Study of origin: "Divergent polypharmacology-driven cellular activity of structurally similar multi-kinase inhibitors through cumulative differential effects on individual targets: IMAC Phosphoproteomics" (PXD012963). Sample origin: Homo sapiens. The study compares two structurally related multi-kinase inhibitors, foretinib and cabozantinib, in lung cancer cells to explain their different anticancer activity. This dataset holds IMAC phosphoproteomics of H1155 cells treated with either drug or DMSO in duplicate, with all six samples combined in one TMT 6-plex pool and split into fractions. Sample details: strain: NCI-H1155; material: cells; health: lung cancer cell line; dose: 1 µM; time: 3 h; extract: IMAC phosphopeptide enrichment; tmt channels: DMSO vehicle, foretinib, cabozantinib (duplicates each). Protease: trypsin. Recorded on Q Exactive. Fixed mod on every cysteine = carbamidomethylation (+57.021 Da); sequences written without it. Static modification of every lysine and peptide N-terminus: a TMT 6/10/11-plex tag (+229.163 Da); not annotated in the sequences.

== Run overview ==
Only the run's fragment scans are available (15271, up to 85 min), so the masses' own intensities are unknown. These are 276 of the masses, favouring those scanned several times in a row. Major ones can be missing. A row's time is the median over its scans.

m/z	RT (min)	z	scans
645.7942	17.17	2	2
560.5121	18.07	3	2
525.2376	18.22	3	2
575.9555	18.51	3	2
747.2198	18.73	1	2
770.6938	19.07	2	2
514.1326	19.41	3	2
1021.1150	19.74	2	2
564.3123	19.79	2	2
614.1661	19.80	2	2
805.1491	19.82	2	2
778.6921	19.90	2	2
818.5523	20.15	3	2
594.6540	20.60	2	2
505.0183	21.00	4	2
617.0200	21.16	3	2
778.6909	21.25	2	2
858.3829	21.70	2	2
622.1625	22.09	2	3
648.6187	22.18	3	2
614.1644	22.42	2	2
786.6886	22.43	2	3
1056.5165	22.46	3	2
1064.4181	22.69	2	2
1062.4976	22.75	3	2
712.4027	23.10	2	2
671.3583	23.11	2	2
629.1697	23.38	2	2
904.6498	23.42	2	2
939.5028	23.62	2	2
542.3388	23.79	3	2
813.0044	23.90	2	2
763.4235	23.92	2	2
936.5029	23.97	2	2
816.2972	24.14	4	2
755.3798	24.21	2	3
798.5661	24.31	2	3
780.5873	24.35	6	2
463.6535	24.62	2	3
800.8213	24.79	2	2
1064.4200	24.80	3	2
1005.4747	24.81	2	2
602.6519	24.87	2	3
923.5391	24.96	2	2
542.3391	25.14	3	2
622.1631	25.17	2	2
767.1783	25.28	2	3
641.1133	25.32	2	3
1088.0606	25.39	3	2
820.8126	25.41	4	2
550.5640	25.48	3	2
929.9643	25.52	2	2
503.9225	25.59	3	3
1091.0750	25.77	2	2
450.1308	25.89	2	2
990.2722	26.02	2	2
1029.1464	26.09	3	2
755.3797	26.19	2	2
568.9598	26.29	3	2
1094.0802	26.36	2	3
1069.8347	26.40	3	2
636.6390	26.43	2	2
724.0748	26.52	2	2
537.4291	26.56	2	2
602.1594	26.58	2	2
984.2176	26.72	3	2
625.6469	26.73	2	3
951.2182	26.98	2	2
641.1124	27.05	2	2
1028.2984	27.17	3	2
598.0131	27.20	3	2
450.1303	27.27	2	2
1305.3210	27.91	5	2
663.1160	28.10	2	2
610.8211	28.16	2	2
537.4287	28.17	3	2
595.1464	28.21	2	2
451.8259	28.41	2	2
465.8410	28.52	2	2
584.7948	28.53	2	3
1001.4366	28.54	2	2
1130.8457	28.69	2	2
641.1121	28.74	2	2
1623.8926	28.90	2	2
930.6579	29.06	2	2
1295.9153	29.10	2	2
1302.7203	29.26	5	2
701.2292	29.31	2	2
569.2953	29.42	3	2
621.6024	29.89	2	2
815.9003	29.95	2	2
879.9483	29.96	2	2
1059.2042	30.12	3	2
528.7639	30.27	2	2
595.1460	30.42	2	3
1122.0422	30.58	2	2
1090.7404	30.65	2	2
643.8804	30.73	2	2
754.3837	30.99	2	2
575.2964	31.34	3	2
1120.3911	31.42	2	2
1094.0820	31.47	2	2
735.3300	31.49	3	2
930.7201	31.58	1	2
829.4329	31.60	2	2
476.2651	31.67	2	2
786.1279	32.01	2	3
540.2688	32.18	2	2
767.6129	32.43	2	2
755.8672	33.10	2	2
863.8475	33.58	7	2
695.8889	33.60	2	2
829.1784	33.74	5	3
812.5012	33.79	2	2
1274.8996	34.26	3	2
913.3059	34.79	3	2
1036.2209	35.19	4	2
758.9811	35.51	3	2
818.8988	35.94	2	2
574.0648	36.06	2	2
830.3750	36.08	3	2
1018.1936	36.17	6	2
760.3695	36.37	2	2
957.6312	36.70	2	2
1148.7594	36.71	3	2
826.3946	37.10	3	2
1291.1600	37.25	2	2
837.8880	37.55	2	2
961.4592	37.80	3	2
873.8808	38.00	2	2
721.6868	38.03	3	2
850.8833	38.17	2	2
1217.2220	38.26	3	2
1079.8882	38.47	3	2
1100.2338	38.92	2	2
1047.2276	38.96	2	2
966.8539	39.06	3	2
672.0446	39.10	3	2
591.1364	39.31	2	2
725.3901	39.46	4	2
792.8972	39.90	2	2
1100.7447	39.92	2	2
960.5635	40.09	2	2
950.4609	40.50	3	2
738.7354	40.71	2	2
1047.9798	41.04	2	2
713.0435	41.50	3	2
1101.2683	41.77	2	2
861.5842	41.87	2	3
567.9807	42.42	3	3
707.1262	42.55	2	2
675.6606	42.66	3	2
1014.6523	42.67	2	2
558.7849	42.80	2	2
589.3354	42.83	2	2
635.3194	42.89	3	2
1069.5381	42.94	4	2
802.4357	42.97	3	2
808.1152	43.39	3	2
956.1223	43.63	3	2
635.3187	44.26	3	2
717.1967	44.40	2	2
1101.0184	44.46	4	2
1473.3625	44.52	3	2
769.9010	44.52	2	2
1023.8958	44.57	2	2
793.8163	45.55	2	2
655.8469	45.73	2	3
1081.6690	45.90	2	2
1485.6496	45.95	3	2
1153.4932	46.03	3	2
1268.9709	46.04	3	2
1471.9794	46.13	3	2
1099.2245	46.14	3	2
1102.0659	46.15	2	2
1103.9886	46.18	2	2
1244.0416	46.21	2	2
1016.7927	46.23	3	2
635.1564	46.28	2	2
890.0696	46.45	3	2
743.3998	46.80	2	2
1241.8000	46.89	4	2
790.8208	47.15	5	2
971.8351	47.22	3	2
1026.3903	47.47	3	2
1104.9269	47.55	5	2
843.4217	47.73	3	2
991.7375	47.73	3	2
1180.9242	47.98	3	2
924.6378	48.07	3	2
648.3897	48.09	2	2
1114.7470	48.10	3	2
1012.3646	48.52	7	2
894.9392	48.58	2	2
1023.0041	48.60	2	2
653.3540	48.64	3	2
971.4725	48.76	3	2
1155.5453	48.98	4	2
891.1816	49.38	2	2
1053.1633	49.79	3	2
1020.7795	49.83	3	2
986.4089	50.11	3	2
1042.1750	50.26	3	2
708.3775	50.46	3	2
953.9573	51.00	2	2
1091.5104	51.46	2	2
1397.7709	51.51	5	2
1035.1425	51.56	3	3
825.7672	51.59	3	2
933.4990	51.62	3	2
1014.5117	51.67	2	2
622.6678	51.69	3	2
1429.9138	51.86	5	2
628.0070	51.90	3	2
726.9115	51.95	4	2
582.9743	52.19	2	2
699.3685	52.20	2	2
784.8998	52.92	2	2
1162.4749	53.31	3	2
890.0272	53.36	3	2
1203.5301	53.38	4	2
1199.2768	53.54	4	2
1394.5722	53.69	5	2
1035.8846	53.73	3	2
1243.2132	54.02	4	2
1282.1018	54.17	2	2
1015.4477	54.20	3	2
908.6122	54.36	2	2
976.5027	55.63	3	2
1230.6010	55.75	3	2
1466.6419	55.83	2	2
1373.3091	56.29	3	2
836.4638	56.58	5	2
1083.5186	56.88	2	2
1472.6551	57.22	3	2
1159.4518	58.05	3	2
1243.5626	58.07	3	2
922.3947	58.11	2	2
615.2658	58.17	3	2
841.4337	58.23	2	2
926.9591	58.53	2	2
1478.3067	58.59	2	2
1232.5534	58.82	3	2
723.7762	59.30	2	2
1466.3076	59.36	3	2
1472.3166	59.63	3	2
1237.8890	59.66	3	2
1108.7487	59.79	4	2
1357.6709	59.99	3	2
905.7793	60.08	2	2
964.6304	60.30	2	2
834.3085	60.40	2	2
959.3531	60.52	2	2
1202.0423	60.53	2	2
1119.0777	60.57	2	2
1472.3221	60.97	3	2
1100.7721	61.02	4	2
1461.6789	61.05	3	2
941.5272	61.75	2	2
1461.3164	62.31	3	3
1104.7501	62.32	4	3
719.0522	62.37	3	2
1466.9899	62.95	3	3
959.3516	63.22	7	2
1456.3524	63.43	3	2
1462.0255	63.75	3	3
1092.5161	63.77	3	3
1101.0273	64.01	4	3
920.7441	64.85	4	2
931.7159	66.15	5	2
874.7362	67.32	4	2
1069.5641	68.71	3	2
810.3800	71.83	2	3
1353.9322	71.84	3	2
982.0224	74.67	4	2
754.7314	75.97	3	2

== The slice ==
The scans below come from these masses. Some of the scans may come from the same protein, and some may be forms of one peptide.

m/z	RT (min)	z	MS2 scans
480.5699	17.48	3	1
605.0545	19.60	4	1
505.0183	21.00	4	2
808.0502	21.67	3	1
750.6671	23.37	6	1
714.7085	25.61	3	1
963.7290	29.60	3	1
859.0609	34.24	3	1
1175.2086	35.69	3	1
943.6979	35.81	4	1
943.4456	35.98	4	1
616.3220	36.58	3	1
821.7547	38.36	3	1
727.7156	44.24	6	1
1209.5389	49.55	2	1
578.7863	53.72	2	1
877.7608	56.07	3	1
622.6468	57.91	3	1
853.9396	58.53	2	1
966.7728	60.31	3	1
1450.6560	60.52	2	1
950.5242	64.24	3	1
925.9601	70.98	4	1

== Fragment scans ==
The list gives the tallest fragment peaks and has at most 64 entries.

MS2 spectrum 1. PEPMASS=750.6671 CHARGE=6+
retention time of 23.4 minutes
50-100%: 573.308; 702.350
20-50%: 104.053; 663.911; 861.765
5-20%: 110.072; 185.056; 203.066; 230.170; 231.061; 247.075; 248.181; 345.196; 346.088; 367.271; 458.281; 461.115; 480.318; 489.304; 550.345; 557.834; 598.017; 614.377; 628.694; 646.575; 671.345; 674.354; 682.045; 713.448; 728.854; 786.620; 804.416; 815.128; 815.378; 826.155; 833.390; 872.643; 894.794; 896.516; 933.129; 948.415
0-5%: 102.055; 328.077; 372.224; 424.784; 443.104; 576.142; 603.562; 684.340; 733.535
What each peak is: {"Imm-E": 102.06, "Imm-M": 104.05, "Imm-H": 110.07, "int. DD-CO": 203.07, "whole tag": 230.17, "int. DD": 231.06, "int. MD": 247.08, "b1+": 345.20, "int. DDD": 346.09, "y2++": 367.27, "y5+++": 372.22, "y3++": 424.78, "b2+": 458.28, "int. DDDD": 461.12, "y4++": 489.30, "y5++": 557.83, "b3+": 573.31, "y6++": 614.38, "y7++": 663.91, "a4+": 674.35, "b4-H2O+": 684.34, "b4+": 702.35, "y8++": 713.45, "y2+": 733.54, "b5-H2O+": 815.38, "b5+": 833.39, "b6+": 948.42}
Top candidate: DLDEMDDDDDDDDVGDHDDDHPGM[Oxidation]EVVLHEDKK [0.85]
Source protein: 116 kDa U5 small nuclear ribonucleoprotein component (EFTUD2, Q15029)

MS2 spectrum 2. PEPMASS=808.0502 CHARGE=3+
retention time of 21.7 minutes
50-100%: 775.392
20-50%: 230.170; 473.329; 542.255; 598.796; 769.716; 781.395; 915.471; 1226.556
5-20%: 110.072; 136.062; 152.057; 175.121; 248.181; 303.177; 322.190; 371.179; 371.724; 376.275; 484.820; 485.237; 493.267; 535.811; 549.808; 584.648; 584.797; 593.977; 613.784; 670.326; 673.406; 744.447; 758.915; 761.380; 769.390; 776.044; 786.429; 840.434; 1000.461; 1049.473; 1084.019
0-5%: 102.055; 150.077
What each peak is: {"Imm-E": 102.06, "Imm-H": 110.07, "y1+": 175.12, "whole tag": 230.17, "y2+": 303.18, "b4-H3PO4++": 322.19, "b4++": 371.18, "b5-H3PO4++": 371.72, "b6++": 485.24, "b7-H3PO4++": 493.27, "b7++": 542.26, "b8-H3PO4++": 549.81, "b8++": 598.80, "y10++": 613.78, "y5+": 670.33, "precursor-H3PO4+++": 775.39, "y8+": 1000.46, "y10+": 1226.56}
Top candidate: S[Phospho]TRSVENLPECGITHEQR [0.50]; or STRS[Phospho]VENLPECGITHEQR [0.30]; or ST[Phospho]RSVENLPECGITHEQR [0.15]
Source protein: Isoform 2 of Phosphatidylinositol 4-kinase beta (PI4KB, Q9UBF8-2) (or a close relative)

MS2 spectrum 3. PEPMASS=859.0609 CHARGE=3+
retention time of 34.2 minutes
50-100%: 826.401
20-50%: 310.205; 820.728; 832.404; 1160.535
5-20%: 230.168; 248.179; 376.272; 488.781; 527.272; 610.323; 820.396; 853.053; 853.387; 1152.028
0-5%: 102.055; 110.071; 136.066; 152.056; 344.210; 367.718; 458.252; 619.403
What each peak is: {"Imm-E": 102.06, "whole tag": 230.17, "y3++": 310.21, "b1+": 344.21, "y4++": 367.72, "y1+": 376.27, "b2+": 458.25, "y6++": 488.78, "b3-H3PO4+": 527.27, "y8++": 610.32, "y3+": 619.40, "precursor-H3PO4+++": 826.40, "precursor-H2O+++": 853.05, "precursor-NH3+++": 853.39}
Top candidate: NNS[Phospho]NTCNIENELEDSRK [0.90]; or NNSNT[Phospho]CNIENELEDSRK [0.10]
Source protein: ATPase family AAA domain-containing protein 2 (ATAD2, Q6PL18)

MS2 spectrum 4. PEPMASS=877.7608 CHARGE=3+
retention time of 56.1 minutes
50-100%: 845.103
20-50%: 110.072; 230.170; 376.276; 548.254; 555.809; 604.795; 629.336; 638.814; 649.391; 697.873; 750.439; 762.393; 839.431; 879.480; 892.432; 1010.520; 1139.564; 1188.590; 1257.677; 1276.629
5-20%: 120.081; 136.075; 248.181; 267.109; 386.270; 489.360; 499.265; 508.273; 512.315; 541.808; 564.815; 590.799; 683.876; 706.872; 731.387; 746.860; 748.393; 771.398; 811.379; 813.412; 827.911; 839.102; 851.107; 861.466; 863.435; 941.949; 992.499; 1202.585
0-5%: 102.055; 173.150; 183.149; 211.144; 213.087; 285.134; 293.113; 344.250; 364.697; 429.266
What each peak is: {"Imm-E": 102.06, "Imm-H": 110.07, "Imm-F": 120.08, "whole tag": 230.17, "int. HE": 267.11, "int. FH": 285.13, "y1+": 376.28, "b1+": 386.27, "y2+": 489.36, "b7-H3PO4++": 499.27, "b3-H3PO4+": 512.32, "b7++": 548.25, "b8-H3PO4++": 555.81, "b8++": 604.80, "b9-H3PO4++": 629.34, "y8++": 638.81, "y3+": 649.39, "b10-H3PO4++": 697.87, "b10++": 746.86, "y4+": 750.44, "b11-H3PO4++": 762.39, "b11++": 811.38, "b12-H3PO4++": 827.91, "precursor-H3PO4+++": 845.10, "y5-H2O+": 861.47, "y5+": 879.48, "b13-H3PO4++": 892.43, "y6+": 1010.52, "y7+": 1139.56, "b9-H3PO4+": 1257.68, "y8+": 1276.63}
Top candidate: RGS[Phospho]LEENLFHEMETCLK [0.99]
Source protein: Scavenger receptor cysteine-rich type 1 protein M160 (CD163L1, Q9NR16)

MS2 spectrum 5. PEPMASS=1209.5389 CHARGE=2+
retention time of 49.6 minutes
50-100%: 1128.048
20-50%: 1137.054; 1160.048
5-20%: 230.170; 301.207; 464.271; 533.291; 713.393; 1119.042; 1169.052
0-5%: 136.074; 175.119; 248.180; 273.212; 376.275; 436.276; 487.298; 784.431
What each peak is: {"Imm-Y": 136.07, "y1+": 175.12, "whole tag": 230.17, "a1+": 273.21, "b1+": 301.21, "a2+": 436.28, "b2+": 464.27, "y4+": 487.30, "b3-H3PO4+": 533.29, "y6+": 713.39, "y7+": 784.43}
Top candidate: AYS[Phospho]FCGTVEYM[Oxidation]APEVVNR [0.85]
Source protein: Ribosomal protein S6 kinase alpha-3 (RPS6KA3, P51812) (or a close relative)

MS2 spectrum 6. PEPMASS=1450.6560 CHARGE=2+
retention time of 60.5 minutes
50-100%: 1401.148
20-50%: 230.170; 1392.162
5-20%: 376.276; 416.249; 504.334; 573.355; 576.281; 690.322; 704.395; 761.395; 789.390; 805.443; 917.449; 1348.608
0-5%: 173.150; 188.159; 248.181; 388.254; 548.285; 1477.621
What each peak is: {"whole tag": 230.17, "y1+": 376.28, "a1+": 388.25, "b1+": 416.25, "y2+": 504.33, "a2+": 548.29, "y3-H3PO4+": 573.36, "b2+": 576.28, "b3+": 690.32, "y4-H3PO4+": 704.40, "a4+": 761.40, "b4+": 789.39, "y5-H3PO4+": 805.44, "b5+": 917.45, "b9+": 1348.61}
Top candidate: WCNVQSTQDEFEELTMS[Phospho]QK via the M+2 peak [0.99]
Source protein: Deoxycytidine kinase (DCK, P27707)

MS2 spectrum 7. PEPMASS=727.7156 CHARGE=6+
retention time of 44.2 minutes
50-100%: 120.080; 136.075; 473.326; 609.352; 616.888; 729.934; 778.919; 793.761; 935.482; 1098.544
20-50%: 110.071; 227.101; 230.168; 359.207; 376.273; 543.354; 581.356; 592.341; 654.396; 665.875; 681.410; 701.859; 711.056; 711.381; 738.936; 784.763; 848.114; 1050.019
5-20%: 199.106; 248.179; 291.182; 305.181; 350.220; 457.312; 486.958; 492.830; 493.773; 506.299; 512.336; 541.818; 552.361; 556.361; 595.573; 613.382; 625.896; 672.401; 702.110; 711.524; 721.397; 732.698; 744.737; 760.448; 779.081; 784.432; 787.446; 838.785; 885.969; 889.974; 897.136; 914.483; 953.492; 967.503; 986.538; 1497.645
What each peak is: {"Imm-H": 110.07, "Imm-F": 120.08, "Imm-Y": 136.08, "int. PE-CO": 199.11, "int. PE": 227.10, "whole tag": 230.17, "b3++": 305.18, "b1+": 359.21, "y1+": 376.27, "y4-H3PO4++": 457.31, "y2+": 473.33, "y5-H3PO4++": 492.83, "y4++": 506.30, "y5++": 541.82, "y6-H3PO4++": 543.35, "y3-H3PO4+": 556.36, "a3+": 581.36, "y6++": 592.34, "b3+": 609.35, "y7-H3PO4++": 616.89, "b7++": 654.40, "y7++": 665.88, "y8-H3PO4++": 681.41, "b15+++": 711.06, "y8-H2O++": 721.40, "b16+++": 744.74, "y9++": 778.92, "y10-H3PO4++": 787.45, "b17+++": 793.76, "b18+++": 848.11, "b19+++": 897.14, "b20+++": 935.48}
Top candidate: EIHPPFKPATGRPEDTFYFDPEFTAKT[Phospho]PK via the M+1 peak [0.99]
Source protein: Ribosomal protein S6 kinase alpha-3 (RPS6KA3, P51812)

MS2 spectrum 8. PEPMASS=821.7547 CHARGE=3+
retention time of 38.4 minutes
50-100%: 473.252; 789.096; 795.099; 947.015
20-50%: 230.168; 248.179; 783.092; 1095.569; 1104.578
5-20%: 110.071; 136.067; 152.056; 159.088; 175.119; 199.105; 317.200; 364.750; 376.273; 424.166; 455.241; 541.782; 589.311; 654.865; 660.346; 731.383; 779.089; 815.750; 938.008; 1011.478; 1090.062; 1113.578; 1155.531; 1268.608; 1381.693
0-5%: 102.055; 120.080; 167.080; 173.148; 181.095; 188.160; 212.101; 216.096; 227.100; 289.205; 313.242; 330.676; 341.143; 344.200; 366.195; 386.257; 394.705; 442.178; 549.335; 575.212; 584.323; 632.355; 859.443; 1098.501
What each peak is: {"y1+": 175.12, "int. TGG": 216.10, "whole tag": 230.17, "a1+": 289.21, "b1+": 317.20, "b3-H3PO4+": 473.25, "b6++": 541.78, "b7-H3PO4++": 549.34, "b8++": 654.87, "precursor-H3PO4+++": 789.10, "precursor-H2O+++": 815.75, "y18-H2O++": 938.01, "y18++": 947.02, "y11+": 1011.48, "y12+": 1098.50, "y13+": 1155.53, "y14+": 1268.61, "y15+": 1381.69}
Top candidate: SSS[Phospho]PGKLLGSGYGGLTGGSSR [0.80]; or SS[Phospho]SPGKLLGSGYGGLTGGSSR [0.10]
Source protein: CLIP-associating protein 1 (CLASP1, Q7Z460)

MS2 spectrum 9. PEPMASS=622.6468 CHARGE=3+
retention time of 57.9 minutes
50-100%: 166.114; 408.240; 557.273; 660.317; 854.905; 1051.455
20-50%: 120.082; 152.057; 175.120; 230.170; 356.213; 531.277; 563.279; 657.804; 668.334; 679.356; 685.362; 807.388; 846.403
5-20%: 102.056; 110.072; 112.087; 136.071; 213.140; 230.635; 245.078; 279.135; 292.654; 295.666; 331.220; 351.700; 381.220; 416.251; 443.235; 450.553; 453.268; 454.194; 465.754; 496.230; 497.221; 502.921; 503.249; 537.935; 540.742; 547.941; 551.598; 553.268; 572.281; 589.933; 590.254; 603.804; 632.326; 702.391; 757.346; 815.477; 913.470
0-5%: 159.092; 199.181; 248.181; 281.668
What each peak is: {"Imm-E": 102.06, "Imm-R-NH3": 112.09, "Imm-F": 120.08, "Imm-W": 159.09, "y2++": 166.11, "y1+": 175.12, "whole tag": 230.17, "y3++": 230.64, "int. DE": 245.08, "y2+": 331.22, "y5++": 351.70, "y6++": 408.24, "b1+": 416.25, "y3-NH3+": 443.24, "y7++": 465.75, "b2+": 531.28, "y4-NH3+": 572.28, "y9++": 603.80, "a3+": 632.33, "b3+": 660.32, "y10++": 668.33, "y5-NH3+": 685.36, "y5+": 702.39, "b4+": 807.39, "y6+": 815.48, "b11++": 846.40, "y7-NH3+": 913.47, "b6+": 1051.46}
Top candidate: WDEFEDILEERR [0.99]
Source protein: Dihydroxyacetone phosphate acyltransferase (GNPAT, O15228)

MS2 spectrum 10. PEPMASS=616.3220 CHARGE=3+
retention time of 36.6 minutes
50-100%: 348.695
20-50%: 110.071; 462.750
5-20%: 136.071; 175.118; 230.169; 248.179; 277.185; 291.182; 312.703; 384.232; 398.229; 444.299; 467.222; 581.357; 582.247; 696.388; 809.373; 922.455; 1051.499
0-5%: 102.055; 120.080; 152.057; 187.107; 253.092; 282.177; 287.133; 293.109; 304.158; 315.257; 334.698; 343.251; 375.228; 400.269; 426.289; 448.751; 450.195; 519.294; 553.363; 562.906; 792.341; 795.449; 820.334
What each peak is: {"Imm-E": 102.06, "Imm-H": 110.07, "y1+": 175.12, "whole tag": 230.17, "int. HD": 253.09, "b3-H2O++": 282.18, "y2-NH3+": 287.13, "b3++": 291.18, "int. YE": 293.11, "y2+": 304.16, "a1+": 315.26, "b1+": 343.25, "b4++": 348.70, "b5++": 398.23, "b2-H2O+": 426.29, "b2+": 444.30, "y3-NH3+": 450.20, "b6++": 462.75, "y3+": 467.22, "b7++": 519.29, "a3+": 553.36, "b3+": 581.36, "y4+": 582.25, "b4+": 696.39, "y6-NH3+": 792.34, "b5+": 795.45, "y6+": 809.37, "y7+": 922.46, "y8+": 1051.50}
Top candidate: LTHDVELNLDYER via the M+1 peak [0.90]
Source protein: Transferrin receptor protein 1 (TFRC, P02786)

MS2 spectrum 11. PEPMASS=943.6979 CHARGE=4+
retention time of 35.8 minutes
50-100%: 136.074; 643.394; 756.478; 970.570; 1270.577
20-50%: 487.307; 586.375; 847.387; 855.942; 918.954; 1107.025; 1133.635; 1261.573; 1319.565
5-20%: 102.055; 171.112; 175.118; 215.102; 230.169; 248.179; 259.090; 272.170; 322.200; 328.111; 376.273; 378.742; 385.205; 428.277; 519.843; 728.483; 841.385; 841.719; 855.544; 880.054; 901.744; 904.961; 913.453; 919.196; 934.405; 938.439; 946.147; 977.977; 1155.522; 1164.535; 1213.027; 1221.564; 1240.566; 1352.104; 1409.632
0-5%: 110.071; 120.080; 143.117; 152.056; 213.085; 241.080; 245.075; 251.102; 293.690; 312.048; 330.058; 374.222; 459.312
What each peak is: {"Imm-E": 102.06, "Imm-Y": 136.07, "int. GL-CO": 143.12, "int. GL": 171.11, "y1+": 175.12, "int. PD": 213.09, "int. VD": 215.10, "whole tag": 230.17, "int. EE-H2O": 241.08, "int. DE": 245.08, "int. EE": 259.09, "y2+": 272.17, "int. PDD": 328.11, "b2+": 374.22, "int. GLVD": 385.21, "y3+": 428.28, "a3+": 459.31, "b3+": 487.31, "y6++": 519.84, "b4+": 586.38, "b5+": 643.39, "a6+": 728.48, "b6+": 756.48, "b7+": 855.54, "y19+++": 880.05, "precursor-H3PO4++++": 918.95, "y20+++": 934.41, "b8+": 970.57, "y14-H3PO4++": 977.98, "y16-H3PO4++": 1107.03, "b9+": 1133.64, "y17-H3PO4++": 1164.54, "y19-H3PO4++": 1270.58, "y19++": 1319.57, "y20-H3PO4++": 1352.10, "y21-H3PO4++": 1409.63}
Top candidate: GSLVGLVDYPDDEEEDEEEESS[Phospho]PRKRPR via the M+1 peak [0.80]; or GSLVGLVDYPDDEEEDEEEES[Phospho]SPRKRPR via the M+1 peak [0.20]
Source protein: Serine/threonine-protein phosphatase 4 regulatory subunit 3B (PPP4R3B, Q5MIZ7)

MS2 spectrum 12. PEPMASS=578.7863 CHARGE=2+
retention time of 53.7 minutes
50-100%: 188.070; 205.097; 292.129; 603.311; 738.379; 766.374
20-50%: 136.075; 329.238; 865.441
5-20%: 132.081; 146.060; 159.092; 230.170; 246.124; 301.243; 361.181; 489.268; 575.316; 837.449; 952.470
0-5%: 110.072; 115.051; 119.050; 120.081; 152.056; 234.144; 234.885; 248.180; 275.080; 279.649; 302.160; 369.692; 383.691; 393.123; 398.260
What each peak is: {"Imm-Y": 136.08, "Imm-W": 159.09, "y1+": 205.10, "whole tag": 230.17, "int. CN": 275.08, "y2+": 292.13, "a1+": 301.24, "b1+": 329.24, "b2+": 489.27, "a3+": 575.32, "b3+": 603.31, "a4+": 738.38, "b4+": 766.37, "a5+": 837.45, "b5+": 865.44, "b6+": 952.47}
Top candidate: VCNYVSW [0.99]
Source protein: Serine protease 1 (PRSS1, P00760, Bos taurus), a common contaminant

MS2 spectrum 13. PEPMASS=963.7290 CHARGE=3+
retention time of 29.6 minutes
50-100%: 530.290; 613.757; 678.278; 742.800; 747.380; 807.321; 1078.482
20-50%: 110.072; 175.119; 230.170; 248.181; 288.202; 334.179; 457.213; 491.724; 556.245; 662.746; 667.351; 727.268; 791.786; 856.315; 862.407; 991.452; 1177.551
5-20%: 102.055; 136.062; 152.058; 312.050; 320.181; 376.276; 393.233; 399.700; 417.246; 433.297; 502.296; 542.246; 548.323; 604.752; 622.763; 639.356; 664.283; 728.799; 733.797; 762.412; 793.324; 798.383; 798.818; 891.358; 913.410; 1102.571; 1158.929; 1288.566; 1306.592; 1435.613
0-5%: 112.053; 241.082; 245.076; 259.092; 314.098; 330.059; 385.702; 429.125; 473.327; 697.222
What each peak is: {"Imm-E": 102.06, "Imm-H": 110.07, "y1+": 175.12, "whole tag": 230.17, "int. EE-H2O": 241.08, "int. ED": 245.08, "int. EE": 259.09, "y2+": 288.20, "b3++": 334.18, "b1+": 393.23, "b4++": 399.70, "y3+": 417.25, "b5++": 457.21, "b6-H3PO4++": 491.72, "a2+": 502.30, "b2+": 530.29, "b7-H3PO4++": 556.25, "b8-H3PO4++": 613.76, "a3+": 639.36, "b8++": 662.75, "b3+": 667.35, "b9-H3PO4++": 678.28, "b9++": 727.27, "b10-H3PO4++": 742.80, "y6+": 747.38, "b10++": 791.79, "b11-H3PO4++": 807.32, "b11++": 856.32, "y7+": 862.41, "b5+": 913.41, "y8+": 991.45, "y9+": 1078.48, "y10+": 1177.55, "y11+": 1306.59}
Top candidate: YHHMDS[Phospho]EDEEEVSEDGCLEIR via the M+1 peak [0.99]
Source protein: Microtubule-associated serine/threonine-protein kinase 2 (MAST2, Q6P0Q8)

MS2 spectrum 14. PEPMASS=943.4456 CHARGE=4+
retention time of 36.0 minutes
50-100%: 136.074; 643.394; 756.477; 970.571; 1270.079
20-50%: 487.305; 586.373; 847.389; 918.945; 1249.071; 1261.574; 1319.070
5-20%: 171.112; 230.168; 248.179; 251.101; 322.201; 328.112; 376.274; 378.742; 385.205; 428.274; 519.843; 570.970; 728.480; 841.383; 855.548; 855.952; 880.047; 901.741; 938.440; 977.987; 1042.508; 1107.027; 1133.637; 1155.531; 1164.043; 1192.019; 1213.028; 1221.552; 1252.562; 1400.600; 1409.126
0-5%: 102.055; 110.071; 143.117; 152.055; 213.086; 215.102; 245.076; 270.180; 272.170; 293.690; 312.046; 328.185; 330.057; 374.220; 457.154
What each peak is: {"Imm-E": 102.06, "Imm-Y": 136.07, "int. GL-CO": 143.12, "int. GL": 171.11, "int. PD": 213.09, "int. VD": 215.10, "whole tag": 230.17, "int. DE": 245.08, "int. LVG": 270.18, "y2+": 272.17, "int. PDD": 328.11, "int. LVD": 328.19, "b2+": 374.22, "int. GLVD": 385.21, "y3+": 428.27, "int. PDDE": 457.15, "b3+": 487.31, "y6++": 519.84, "b4+": 586.37, "b5+": 643.39, "a6+": 728.48, "b6+": 756.48, "b7+": 855.55, "y12-H3PO4++": 855.95, "y19+++": 880.05, "precursor-H3PO4++++": 918.95, "b8+": 970.57, "y14-H3PO4++": 977.99, "y15-H3PO4++": 1042.51, "y16-H3PO4++": 1107.03, "b9+": 1133.64}
Top candidate: GSLVGLVDYPDDEEEDEEEESS[Phospho]PRKRPR [0.80]; or GSLVGLVDYPDDEEEDEEEES[Phospho]SPRKRPR [0.15]
Source protein: Serine/threonine-protein phosphatase 4 regulatory subunit 3B (PPP4R3B, Q5MIZ7)

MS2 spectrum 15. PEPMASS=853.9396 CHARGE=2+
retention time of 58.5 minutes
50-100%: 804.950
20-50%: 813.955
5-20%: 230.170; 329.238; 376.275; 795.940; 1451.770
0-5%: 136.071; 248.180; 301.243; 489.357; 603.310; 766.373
Compared with scan 12, the neutral mass is about 550.31 Da heavier. Recurring here: scan 12's b1+, b3+ and b4+.
What each peak is: {"whole tag": 230.17, "a1+": 301.24, "b1+": 329.24, "y1+": 376.28, "y2+": 489.36, "b3+": 603.31, "b4+": 766.37, "precursor-H3PO4++": 804.95}
Top candidate: VCNYVS[Phospho]WIK [0.98]
Source protein: Serine protease 1 (PRSS1, P00760, Bos taurus), a common contaminant

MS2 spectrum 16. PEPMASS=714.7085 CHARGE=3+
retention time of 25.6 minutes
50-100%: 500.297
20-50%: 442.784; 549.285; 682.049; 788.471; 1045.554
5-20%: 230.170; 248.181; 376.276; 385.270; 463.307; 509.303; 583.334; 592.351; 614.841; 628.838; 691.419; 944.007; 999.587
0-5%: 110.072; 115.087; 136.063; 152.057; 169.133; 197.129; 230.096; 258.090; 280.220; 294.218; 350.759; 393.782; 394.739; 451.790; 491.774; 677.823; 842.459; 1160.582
What each peak is: {"int. PV-CO": 169.13, "int. PV": 197.13, "int. PC-CO": 230.10, "whole tag": 230.17, "int. PC": 258.09, "b1++": 294.22, "b2++": 350.76, "y1+": 376.28, "b3-H3PO4++": 385.27, "y5++": 394.74, "b4-H3PO4++": 442.78, "y2+": 463.31, "b4++": 491.77, "b5-H3PO4++": 500.30, "b5++": 549.29, "y3+": 592.35, "b7-H3PO4++": 628.84, "b7++": 677.82, "precursor-H3PO4+++": 682.05, "y4+": 691.42, "y5+": 788.47, "b5-H3PO4+": 999.59, "y7+": 1045.55, "y8+": 1160.58}
Top candidate: KLS[Phospho]DDPCPVESK [0.99]
Source protein: Mediator of RNA polymerase II transcription subunit 14 (MED14, O60244)

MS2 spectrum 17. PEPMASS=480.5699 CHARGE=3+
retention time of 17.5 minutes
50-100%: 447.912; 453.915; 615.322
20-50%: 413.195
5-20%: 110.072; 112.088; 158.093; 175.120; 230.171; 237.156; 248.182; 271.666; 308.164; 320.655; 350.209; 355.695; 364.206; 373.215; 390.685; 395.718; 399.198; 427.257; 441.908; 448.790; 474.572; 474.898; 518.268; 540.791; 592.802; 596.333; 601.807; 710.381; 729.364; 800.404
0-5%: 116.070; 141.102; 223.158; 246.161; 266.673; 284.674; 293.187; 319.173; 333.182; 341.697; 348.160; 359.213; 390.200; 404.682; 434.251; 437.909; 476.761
What each peak is: {"Imm-R-NH3": 112.09, "y1-NH3+": 158.09, "y1+": 175.12, "whole tag": 230.17, "b2++": 237.16, "b3-H3PO4++": 271.67, "y7++": 308.16, "y3+": 319.17, "b3++": 320.66, "b5-H3PO4++": 364.21, "b5-NH3++": 404.68, "b5++": 413.20, "precursor-H3PO4+++": 447.91, "precursor-H2O+++": 474.57, "precursor-NH3+++": 474.90, "b8-H3PO4++": 476.76, "y6+": 518.27, "b10-H3PO4++": 540.79, "y7+": 615.32, "y8+": 729.36, "y9+": 800.40}
Top candidate: SRS[Phospho]ANPAGAGSR [0.90]; or S[Phospho]RSANPAGAGSR [0.05]
Source protein: CLIP-associating protein 1 (CLASP1, Q7Z460)

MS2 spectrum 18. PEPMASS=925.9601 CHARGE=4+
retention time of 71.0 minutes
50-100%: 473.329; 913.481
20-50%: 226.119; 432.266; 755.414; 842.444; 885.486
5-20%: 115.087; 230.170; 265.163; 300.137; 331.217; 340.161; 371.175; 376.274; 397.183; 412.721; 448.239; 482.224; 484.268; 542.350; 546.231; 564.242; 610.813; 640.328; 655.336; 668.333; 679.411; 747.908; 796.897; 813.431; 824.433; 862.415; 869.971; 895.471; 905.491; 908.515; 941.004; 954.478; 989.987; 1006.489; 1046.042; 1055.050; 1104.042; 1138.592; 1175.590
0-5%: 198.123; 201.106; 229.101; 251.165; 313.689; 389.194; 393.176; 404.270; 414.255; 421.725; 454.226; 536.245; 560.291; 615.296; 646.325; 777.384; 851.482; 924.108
What each peak is: {"int. PQ-CO": 198.12, "int. PM-CO": 201.11, "int. PQ": 226.12, "int. PM": 229.10, "whole tag": 230.17, "int. PMA": 300.14, "b1+": 331.22, "int. PQN": 340.16, "int. PMAA": 371.18, "y1+": 376.27, "y4++": 389.19, "int. PQNG": 397.18, "a2+": 404.27, "b2-H2O+": 414.26, "b2+": 432.27, "y2+": 473.33, "int. PPESA": 482.22, "y3-H3PO4+": 542.35, "y8++": 560.29, "y9++": 610.81, "int. PMAALM": 615.30, "y3+": 640.33, "y10++": 668.33, "y4-H3PO4+": 679.41, "y13-H3PO4++": 747.91, "b5+": 755.41, "y4+": 777.38, "y13++": 796.90, "y14-H3PO4++": 813.43, "b6-H2O+": 824.43, "b6+": 842.44, "y14++": 862.42, "y15-H3PO4++": 869.97, "a7+": 885.49, "b7-H2O+": 895.47, "y16-H3PO4++": 905.49, "y7-H3PO4+": 908.52, "b7+": 913.48, "y17-H3PO4++": 941.00, "y16++": 954.48, "y17++": 989.99, "y7+": 1006.49, "y19-H3PO4++": 1055.05, "y19++": 1104.04, "b9+": 1138.59}
Top candidate: TTPPESAPQNGPSPMAALMSVADTLGTAHS[Phospho]PK via the M+1 peak [0.90]; or TTPPESAPQN[Deamidated]GPSPMAALMSVADTLGTAHS[Phospho]PK [0.10]
Source protein: Probable E3 ubiquitin-protein ligase IRF2BPL (IRF2BPL, Q9H1B7)

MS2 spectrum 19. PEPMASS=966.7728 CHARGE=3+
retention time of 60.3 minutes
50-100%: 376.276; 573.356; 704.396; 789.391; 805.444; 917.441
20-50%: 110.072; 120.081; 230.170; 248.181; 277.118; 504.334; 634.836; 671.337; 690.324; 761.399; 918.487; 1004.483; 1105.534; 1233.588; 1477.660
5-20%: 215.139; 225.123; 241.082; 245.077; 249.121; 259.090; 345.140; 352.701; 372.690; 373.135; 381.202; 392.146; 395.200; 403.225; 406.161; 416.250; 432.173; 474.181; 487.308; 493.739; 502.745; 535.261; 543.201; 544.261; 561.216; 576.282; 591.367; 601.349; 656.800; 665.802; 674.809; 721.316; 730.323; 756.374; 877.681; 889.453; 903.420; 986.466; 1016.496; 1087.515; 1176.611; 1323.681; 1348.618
What each peak is: {"Imm-F": 120.08, "int. LT": 215.14, "whole tag": 230.17, "int. EE-H2O": 241.08, "int. DE": 245.08, "int. EE": 259.09, "int. EF": 277.12, "int. TQD": 345.14, "y4-H3PO4++": 352.70, "int. QDE": 373.14, "y1+": 376.28, "int. DEF": 392.15, "y5-H3PO4++": 403.23, "int. EFE": 406.16, "b1+": 416.25, "int. STQD": 432.17, "int. TQDE": 474.18, "y2-NH3+": 487.31, "y2+": 504.33, "y3-H3PO4+": 573.36, "b2+": 576.28, "y3+": 671.34, "b3+": 690.32, "y4-H3PO4+": 704.40, "a4+": 761.40, "b4+": 789.39, "y5-H3PO4+": 805.44, "y5+": 903.42, "b6-H2O+": 986.47, "b6+": 1004.48, "y6+": 1016.50, "b7-H2O+": 1087.52, "b7+": 1105.53, "y8-H3PO4+": 1176.61, "b8+": 1233.59, "y9-H3PO4+": 1323.68, "b9+": 1348.62, "b10+": 1477.66}
Top candidate: WCNVQSTQDEFEELTMS[Phospho]QK [0.99]
Source protein: Deoxycytidine kinase (DCK, P27707)

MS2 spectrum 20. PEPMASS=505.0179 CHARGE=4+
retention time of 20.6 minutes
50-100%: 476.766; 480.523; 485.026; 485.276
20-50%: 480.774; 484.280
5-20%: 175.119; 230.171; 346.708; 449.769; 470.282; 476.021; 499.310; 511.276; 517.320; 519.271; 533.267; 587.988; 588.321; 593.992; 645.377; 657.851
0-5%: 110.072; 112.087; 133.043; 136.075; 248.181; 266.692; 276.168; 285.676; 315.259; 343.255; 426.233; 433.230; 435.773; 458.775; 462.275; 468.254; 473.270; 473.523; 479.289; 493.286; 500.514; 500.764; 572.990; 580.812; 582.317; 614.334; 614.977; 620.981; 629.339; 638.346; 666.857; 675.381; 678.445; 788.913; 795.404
What each peak is: {"Imm-R-NH3": 112.09, "Imm-C(cam)": 133.04, "Imm-Y": 136.08, "y1+": 175.12, "whole tag": 230.17, "y2++": 266.69, "a1+": 315.26, "b1+": 343.26, "y3++": 346.71, "b7++": 449.77, "y5-NH3++": 468.25, "y5++": 476.77, "precursor-H3PO4++++": 480.52, "precursor-H3PO4++++ isotope": 480.77, "b8-H3PO4++": 484.28, "b3-H2O+": 499.31, "precursor-H2O++++": 500.51, "precursor-NH3++++": 500.76, "y6-H3PO4++": 511.28, "b3+": 517.32, "b8++": 533.27, "b10-H3PO4++": 614.33, "b12+++": 614.98, "b5+": 645.38, "y3-NH3+": 675.38, "y12-H3PO4++": 788.91}
Top candidate: LSSAGPRS[Phospho]PYCKR [0.99]
Source protein: ATPase family AAA domain-containing protein 2 (ATAD2, Q6PL18)

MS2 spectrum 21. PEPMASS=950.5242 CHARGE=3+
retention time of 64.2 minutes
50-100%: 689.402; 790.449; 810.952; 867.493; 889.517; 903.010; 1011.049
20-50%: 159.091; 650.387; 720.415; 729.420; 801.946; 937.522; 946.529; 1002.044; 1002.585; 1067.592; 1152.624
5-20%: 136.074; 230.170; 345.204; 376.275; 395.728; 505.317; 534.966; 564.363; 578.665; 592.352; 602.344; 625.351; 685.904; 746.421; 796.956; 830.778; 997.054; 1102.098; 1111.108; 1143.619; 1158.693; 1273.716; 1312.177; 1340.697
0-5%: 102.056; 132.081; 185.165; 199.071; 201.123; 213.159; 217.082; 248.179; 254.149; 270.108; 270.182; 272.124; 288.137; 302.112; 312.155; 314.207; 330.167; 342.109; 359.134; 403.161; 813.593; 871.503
What each peak is: {"Imm-E": 102.06, "whole tag": 230.17, "y4++": 345.20, "y1+": 376.28, "y5++": 395.73, "y2+": 505.32, "y4+": 689.40, "b9-NH3++": 720.42, "y5+": 790.45, "y6-H2O+": 871.50, "y6+": 889.52}
Top candidate: DM[Oxidation]PKVQGLLENGDSVTSPEK via the M+2 peak [0.30]; or DM[Oxidation]PKVQGLLEN[Deamidated]GDSVTSPEK via the M+1 peak [0.05]
Source protein: Lysine-specific demethylase 5C (KDM5C, P41229), if the peptide is right

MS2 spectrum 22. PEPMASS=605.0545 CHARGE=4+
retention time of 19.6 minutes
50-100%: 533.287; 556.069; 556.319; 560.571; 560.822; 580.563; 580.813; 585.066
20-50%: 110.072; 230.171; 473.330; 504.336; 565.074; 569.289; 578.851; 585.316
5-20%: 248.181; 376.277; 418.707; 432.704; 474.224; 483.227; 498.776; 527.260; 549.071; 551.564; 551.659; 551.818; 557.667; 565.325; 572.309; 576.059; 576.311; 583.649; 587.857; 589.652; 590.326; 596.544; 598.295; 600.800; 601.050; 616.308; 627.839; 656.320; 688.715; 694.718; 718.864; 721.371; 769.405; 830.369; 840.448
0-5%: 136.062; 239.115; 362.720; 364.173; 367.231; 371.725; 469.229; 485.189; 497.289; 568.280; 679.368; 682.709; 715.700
What each peak is: {"Imm-H": 110.07, "whole tag": 230.17, "b1+": 367.23, "y1+": 376.28, "y2+": 473.33, "b7++": 498.78, "b8-H3PO4++": 533.29, "b3+": 569.29, "y6-H3PO4++": 578.85, "precursor-H3PO4++++": 580.56, "precursor-H3PO4++++ isotope": 580.81, "precursor-NH3++++": 600.80, "precursor-NH3++++ isotope": 601.05, "y6++": 627.84, "b4+": 656.32, "b5+": 769.41, "b6+": 840.45}
Top candidate: HSDSIARS[Phospho]PCKS[Phospho]PK [0.99]
Source protein: Serine/arginine-rich splicing factor 12 (SRSF12, Q8WXF0)

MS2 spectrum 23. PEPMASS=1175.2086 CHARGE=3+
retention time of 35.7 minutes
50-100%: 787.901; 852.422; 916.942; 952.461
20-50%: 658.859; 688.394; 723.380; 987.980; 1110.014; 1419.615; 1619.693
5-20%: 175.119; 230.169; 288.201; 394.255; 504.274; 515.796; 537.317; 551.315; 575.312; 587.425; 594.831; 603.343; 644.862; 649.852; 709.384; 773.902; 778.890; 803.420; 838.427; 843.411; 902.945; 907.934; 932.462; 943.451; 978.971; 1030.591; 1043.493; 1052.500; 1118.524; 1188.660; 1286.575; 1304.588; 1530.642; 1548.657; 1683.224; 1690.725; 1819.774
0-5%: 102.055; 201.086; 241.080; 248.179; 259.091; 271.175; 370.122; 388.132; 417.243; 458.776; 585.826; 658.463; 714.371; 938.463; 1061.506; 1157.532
What each peak is: {"Imm-E": 102.06, "y1+": 175.12, "int. AE": 201.09, "whole tag": 230.17, "int. EE-H2O": 241.08, "int. EE": 259.09, "y2-NH3+": 271.18, "y2+": 288.20, "int. EEE-H2O": 370.12, "int. EEE": 388.13, "b3++": 394.26, "y3+": 417.24, "b4++": 458.78, "y4+": 504.27, "b5++": 515.80, "b6++": 551.32, "y5+": 575.31, "b7-H2O++": 585.83, "b1+": 587.43, "b7++": 594.83, "b8-H2O++": 649.85, "b2+": 658.46, "b8++": 658.86, "y6+": 688.39, "b9-H2O++": 714.37, "b9++": 723.38, "b10-H2O++": 778.89, "b10++": 787.90, "y7+": 803.42, "b11-H2O++": 843.41, "b11++": 852.42, "b12-H2O++": 907.93, "b12++": 916.94, "y8+": 932.46, "b13-H2O++": 943.45, "b13++": 952.46, "b14-H2O++": 978.97, "b14++": 987.98, "b5+": 1030.59, "y9-H2O+": 1043.49, "b15++": 1052.50, "y9+": 1061.51, "b16++": 1110.01, "y10+": 1118.52, "y11-H2O+": 1157.53, "b7+": 1188.66, "y12-H2O+": 1286.58, "y12+": 1304.59, "y13+": 1419.62, "y14-H2O+": 1530.64, "y14+": 1548.66, "y15+": 1619.69, "y16+": 1690.73, "y17+": 1819.77}
Top candidate: KAEENASQEEEEAAEDEGGEEDLASELR via the M+1 peak [0.99]
Source protein: Zinc fingers and homeoboxes protein 3 (ZHX3, Q9H4I2)

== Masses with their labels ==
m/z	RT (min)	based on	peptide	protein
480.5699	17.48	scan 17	SRS[Phospho]ANPAGAGSR (site uncertain)	CLASP1
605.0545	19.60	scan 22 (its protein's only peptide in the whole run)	HSDSIARS[Phospho]PCKS[Phospho]PK	SRSF12 (rests on one peptide)
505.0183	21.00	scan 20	LSSAGPRS[Phospho]PYCKR	ATAD2
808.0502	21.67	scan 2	S[Phospho]TRSVENLPECGITHEQR (site uncertain)	PI4KB (or a close relative)
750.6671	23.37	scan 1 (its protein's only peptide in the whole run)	DLDEMDDDDDDDDVGDHDDDHPGM[Oxidation]EVVLHEDKK	EFTUD2 (rests on one peptide)
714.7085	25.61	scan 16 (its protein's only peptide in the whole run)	KLS[Phospho]DDPCPVESK	MED14 (rests on one peptide)
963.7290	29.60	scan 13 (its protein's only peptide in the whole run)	YHHMDS[Phospho]EDEEEVSEDGCLEIR via the M+1 peak	MAST2 (rests on one peptide)
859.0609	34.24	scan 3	NNS[Phospho]NTCNIENELEDSRK (site uncertain)	ATAD2
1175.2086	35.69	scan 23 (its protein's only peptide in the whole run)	KAEENASQEEEEAAEDEGGEEDLASELR via the M+1 peak	ZHX3 (rests on one peptide)
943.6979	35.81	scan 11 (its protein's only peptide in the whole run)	GSLVGLVDYPDDEEEDEEEESS[Phospho]PRKRPR via the M+1 peak (site uncertain)	PPP4R3B (rests on one peptide)
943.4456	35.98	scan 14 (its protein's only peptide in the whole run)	GSLVGLVDYPDDEEEDEEEESS[Phospho]PRKRPR (site uncertain)	PPP4R3B (rests on one peptide)
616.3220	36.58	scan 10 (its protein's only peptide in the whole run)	LTHDVELNLDYER via the M+1 peak	TFRC (rests on one peptide)
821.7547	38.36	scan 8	SSS[Phospho]PGKLLGSGYGGLTGGSSR (site uncertain)	CLASP1
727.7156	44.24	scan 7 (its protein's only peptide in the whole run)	EIHPPFKPATGRPEDTFYFDPEFTAKT[Phospho]PK via the M+1 peak	RPS6KA3 (rests on one peptide)
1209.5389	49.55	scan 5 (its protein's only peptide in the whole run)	AYS[Phospho]FCGTVEYM[Oxidation]APEVVNR	RPS6KA3 (or a close relative) (rests on one peptide)
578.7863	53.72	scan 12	VCNYVSW	PRSS1 of Bos taurus, a contaminant
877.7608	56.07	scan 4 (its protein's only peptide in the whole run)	RGS[Phospho]LEENLFHEMETCLK	CD163L1 (rests on one peptide)
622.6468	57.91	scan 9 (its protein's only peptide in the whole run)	WDEFEDILEERR	GNPAT (rests on one peptide)
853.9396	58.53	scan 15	VCNYVS[Phospho]WIK	PRSS1 of Bos taurus, a contaminant
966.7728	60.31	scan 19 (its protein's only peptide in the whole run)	WCNVQSTQDEFEELTMS[Phospho]QK	DCK (rests on one peptide)
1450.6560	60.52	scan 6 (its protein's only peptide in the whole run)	WCNVQSTQDEFEELTMS[Phospho]QK via the M+2 peak	DCK (rests on one peptide)
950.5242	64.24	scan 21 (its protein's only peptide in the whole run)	DM[Oxidation]PKVQGLLENGDSVTSPEK via the M+2 peak (only a guess)	KDM5C, if the peptide is right (rests on one peptide)
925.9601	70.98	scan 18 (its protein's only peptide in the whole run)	TTPPESAPQNGPSPMAALMSVADTLGTAHS[Phospho]PK via the M+1 peak	IRF2BPL (rests on one peptide)

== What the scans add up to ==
- Scans 3 and 20: 2 peptides of ATPase family AAA domain-containing protein 2 (ATAD2, Q6PL18). These scans cover residues 335-347 and 1241-1257 of its 1390 residues.
- Scans 5 and 7: 2 peptides of Ribosomal protein S6 kinase alpha-3 (RPS6KA3, P51812). These scans cover residues 225-242 and 339-367 of its 740 residues. 1 of the peptides could also come from a close relative.
- Scans 8 and 17: 2 peptides of CLIP-associating protein 1 (CLASP1, Q7Z460). These scans cover residues 674-706 of its 1538 residues.
- Scans 12 and 15: 2 peptides of Serine protease 1 (PRSS1, P00760, Bos taurus), a common contaminant. These scans cover residues 232-240 of its 246 residues.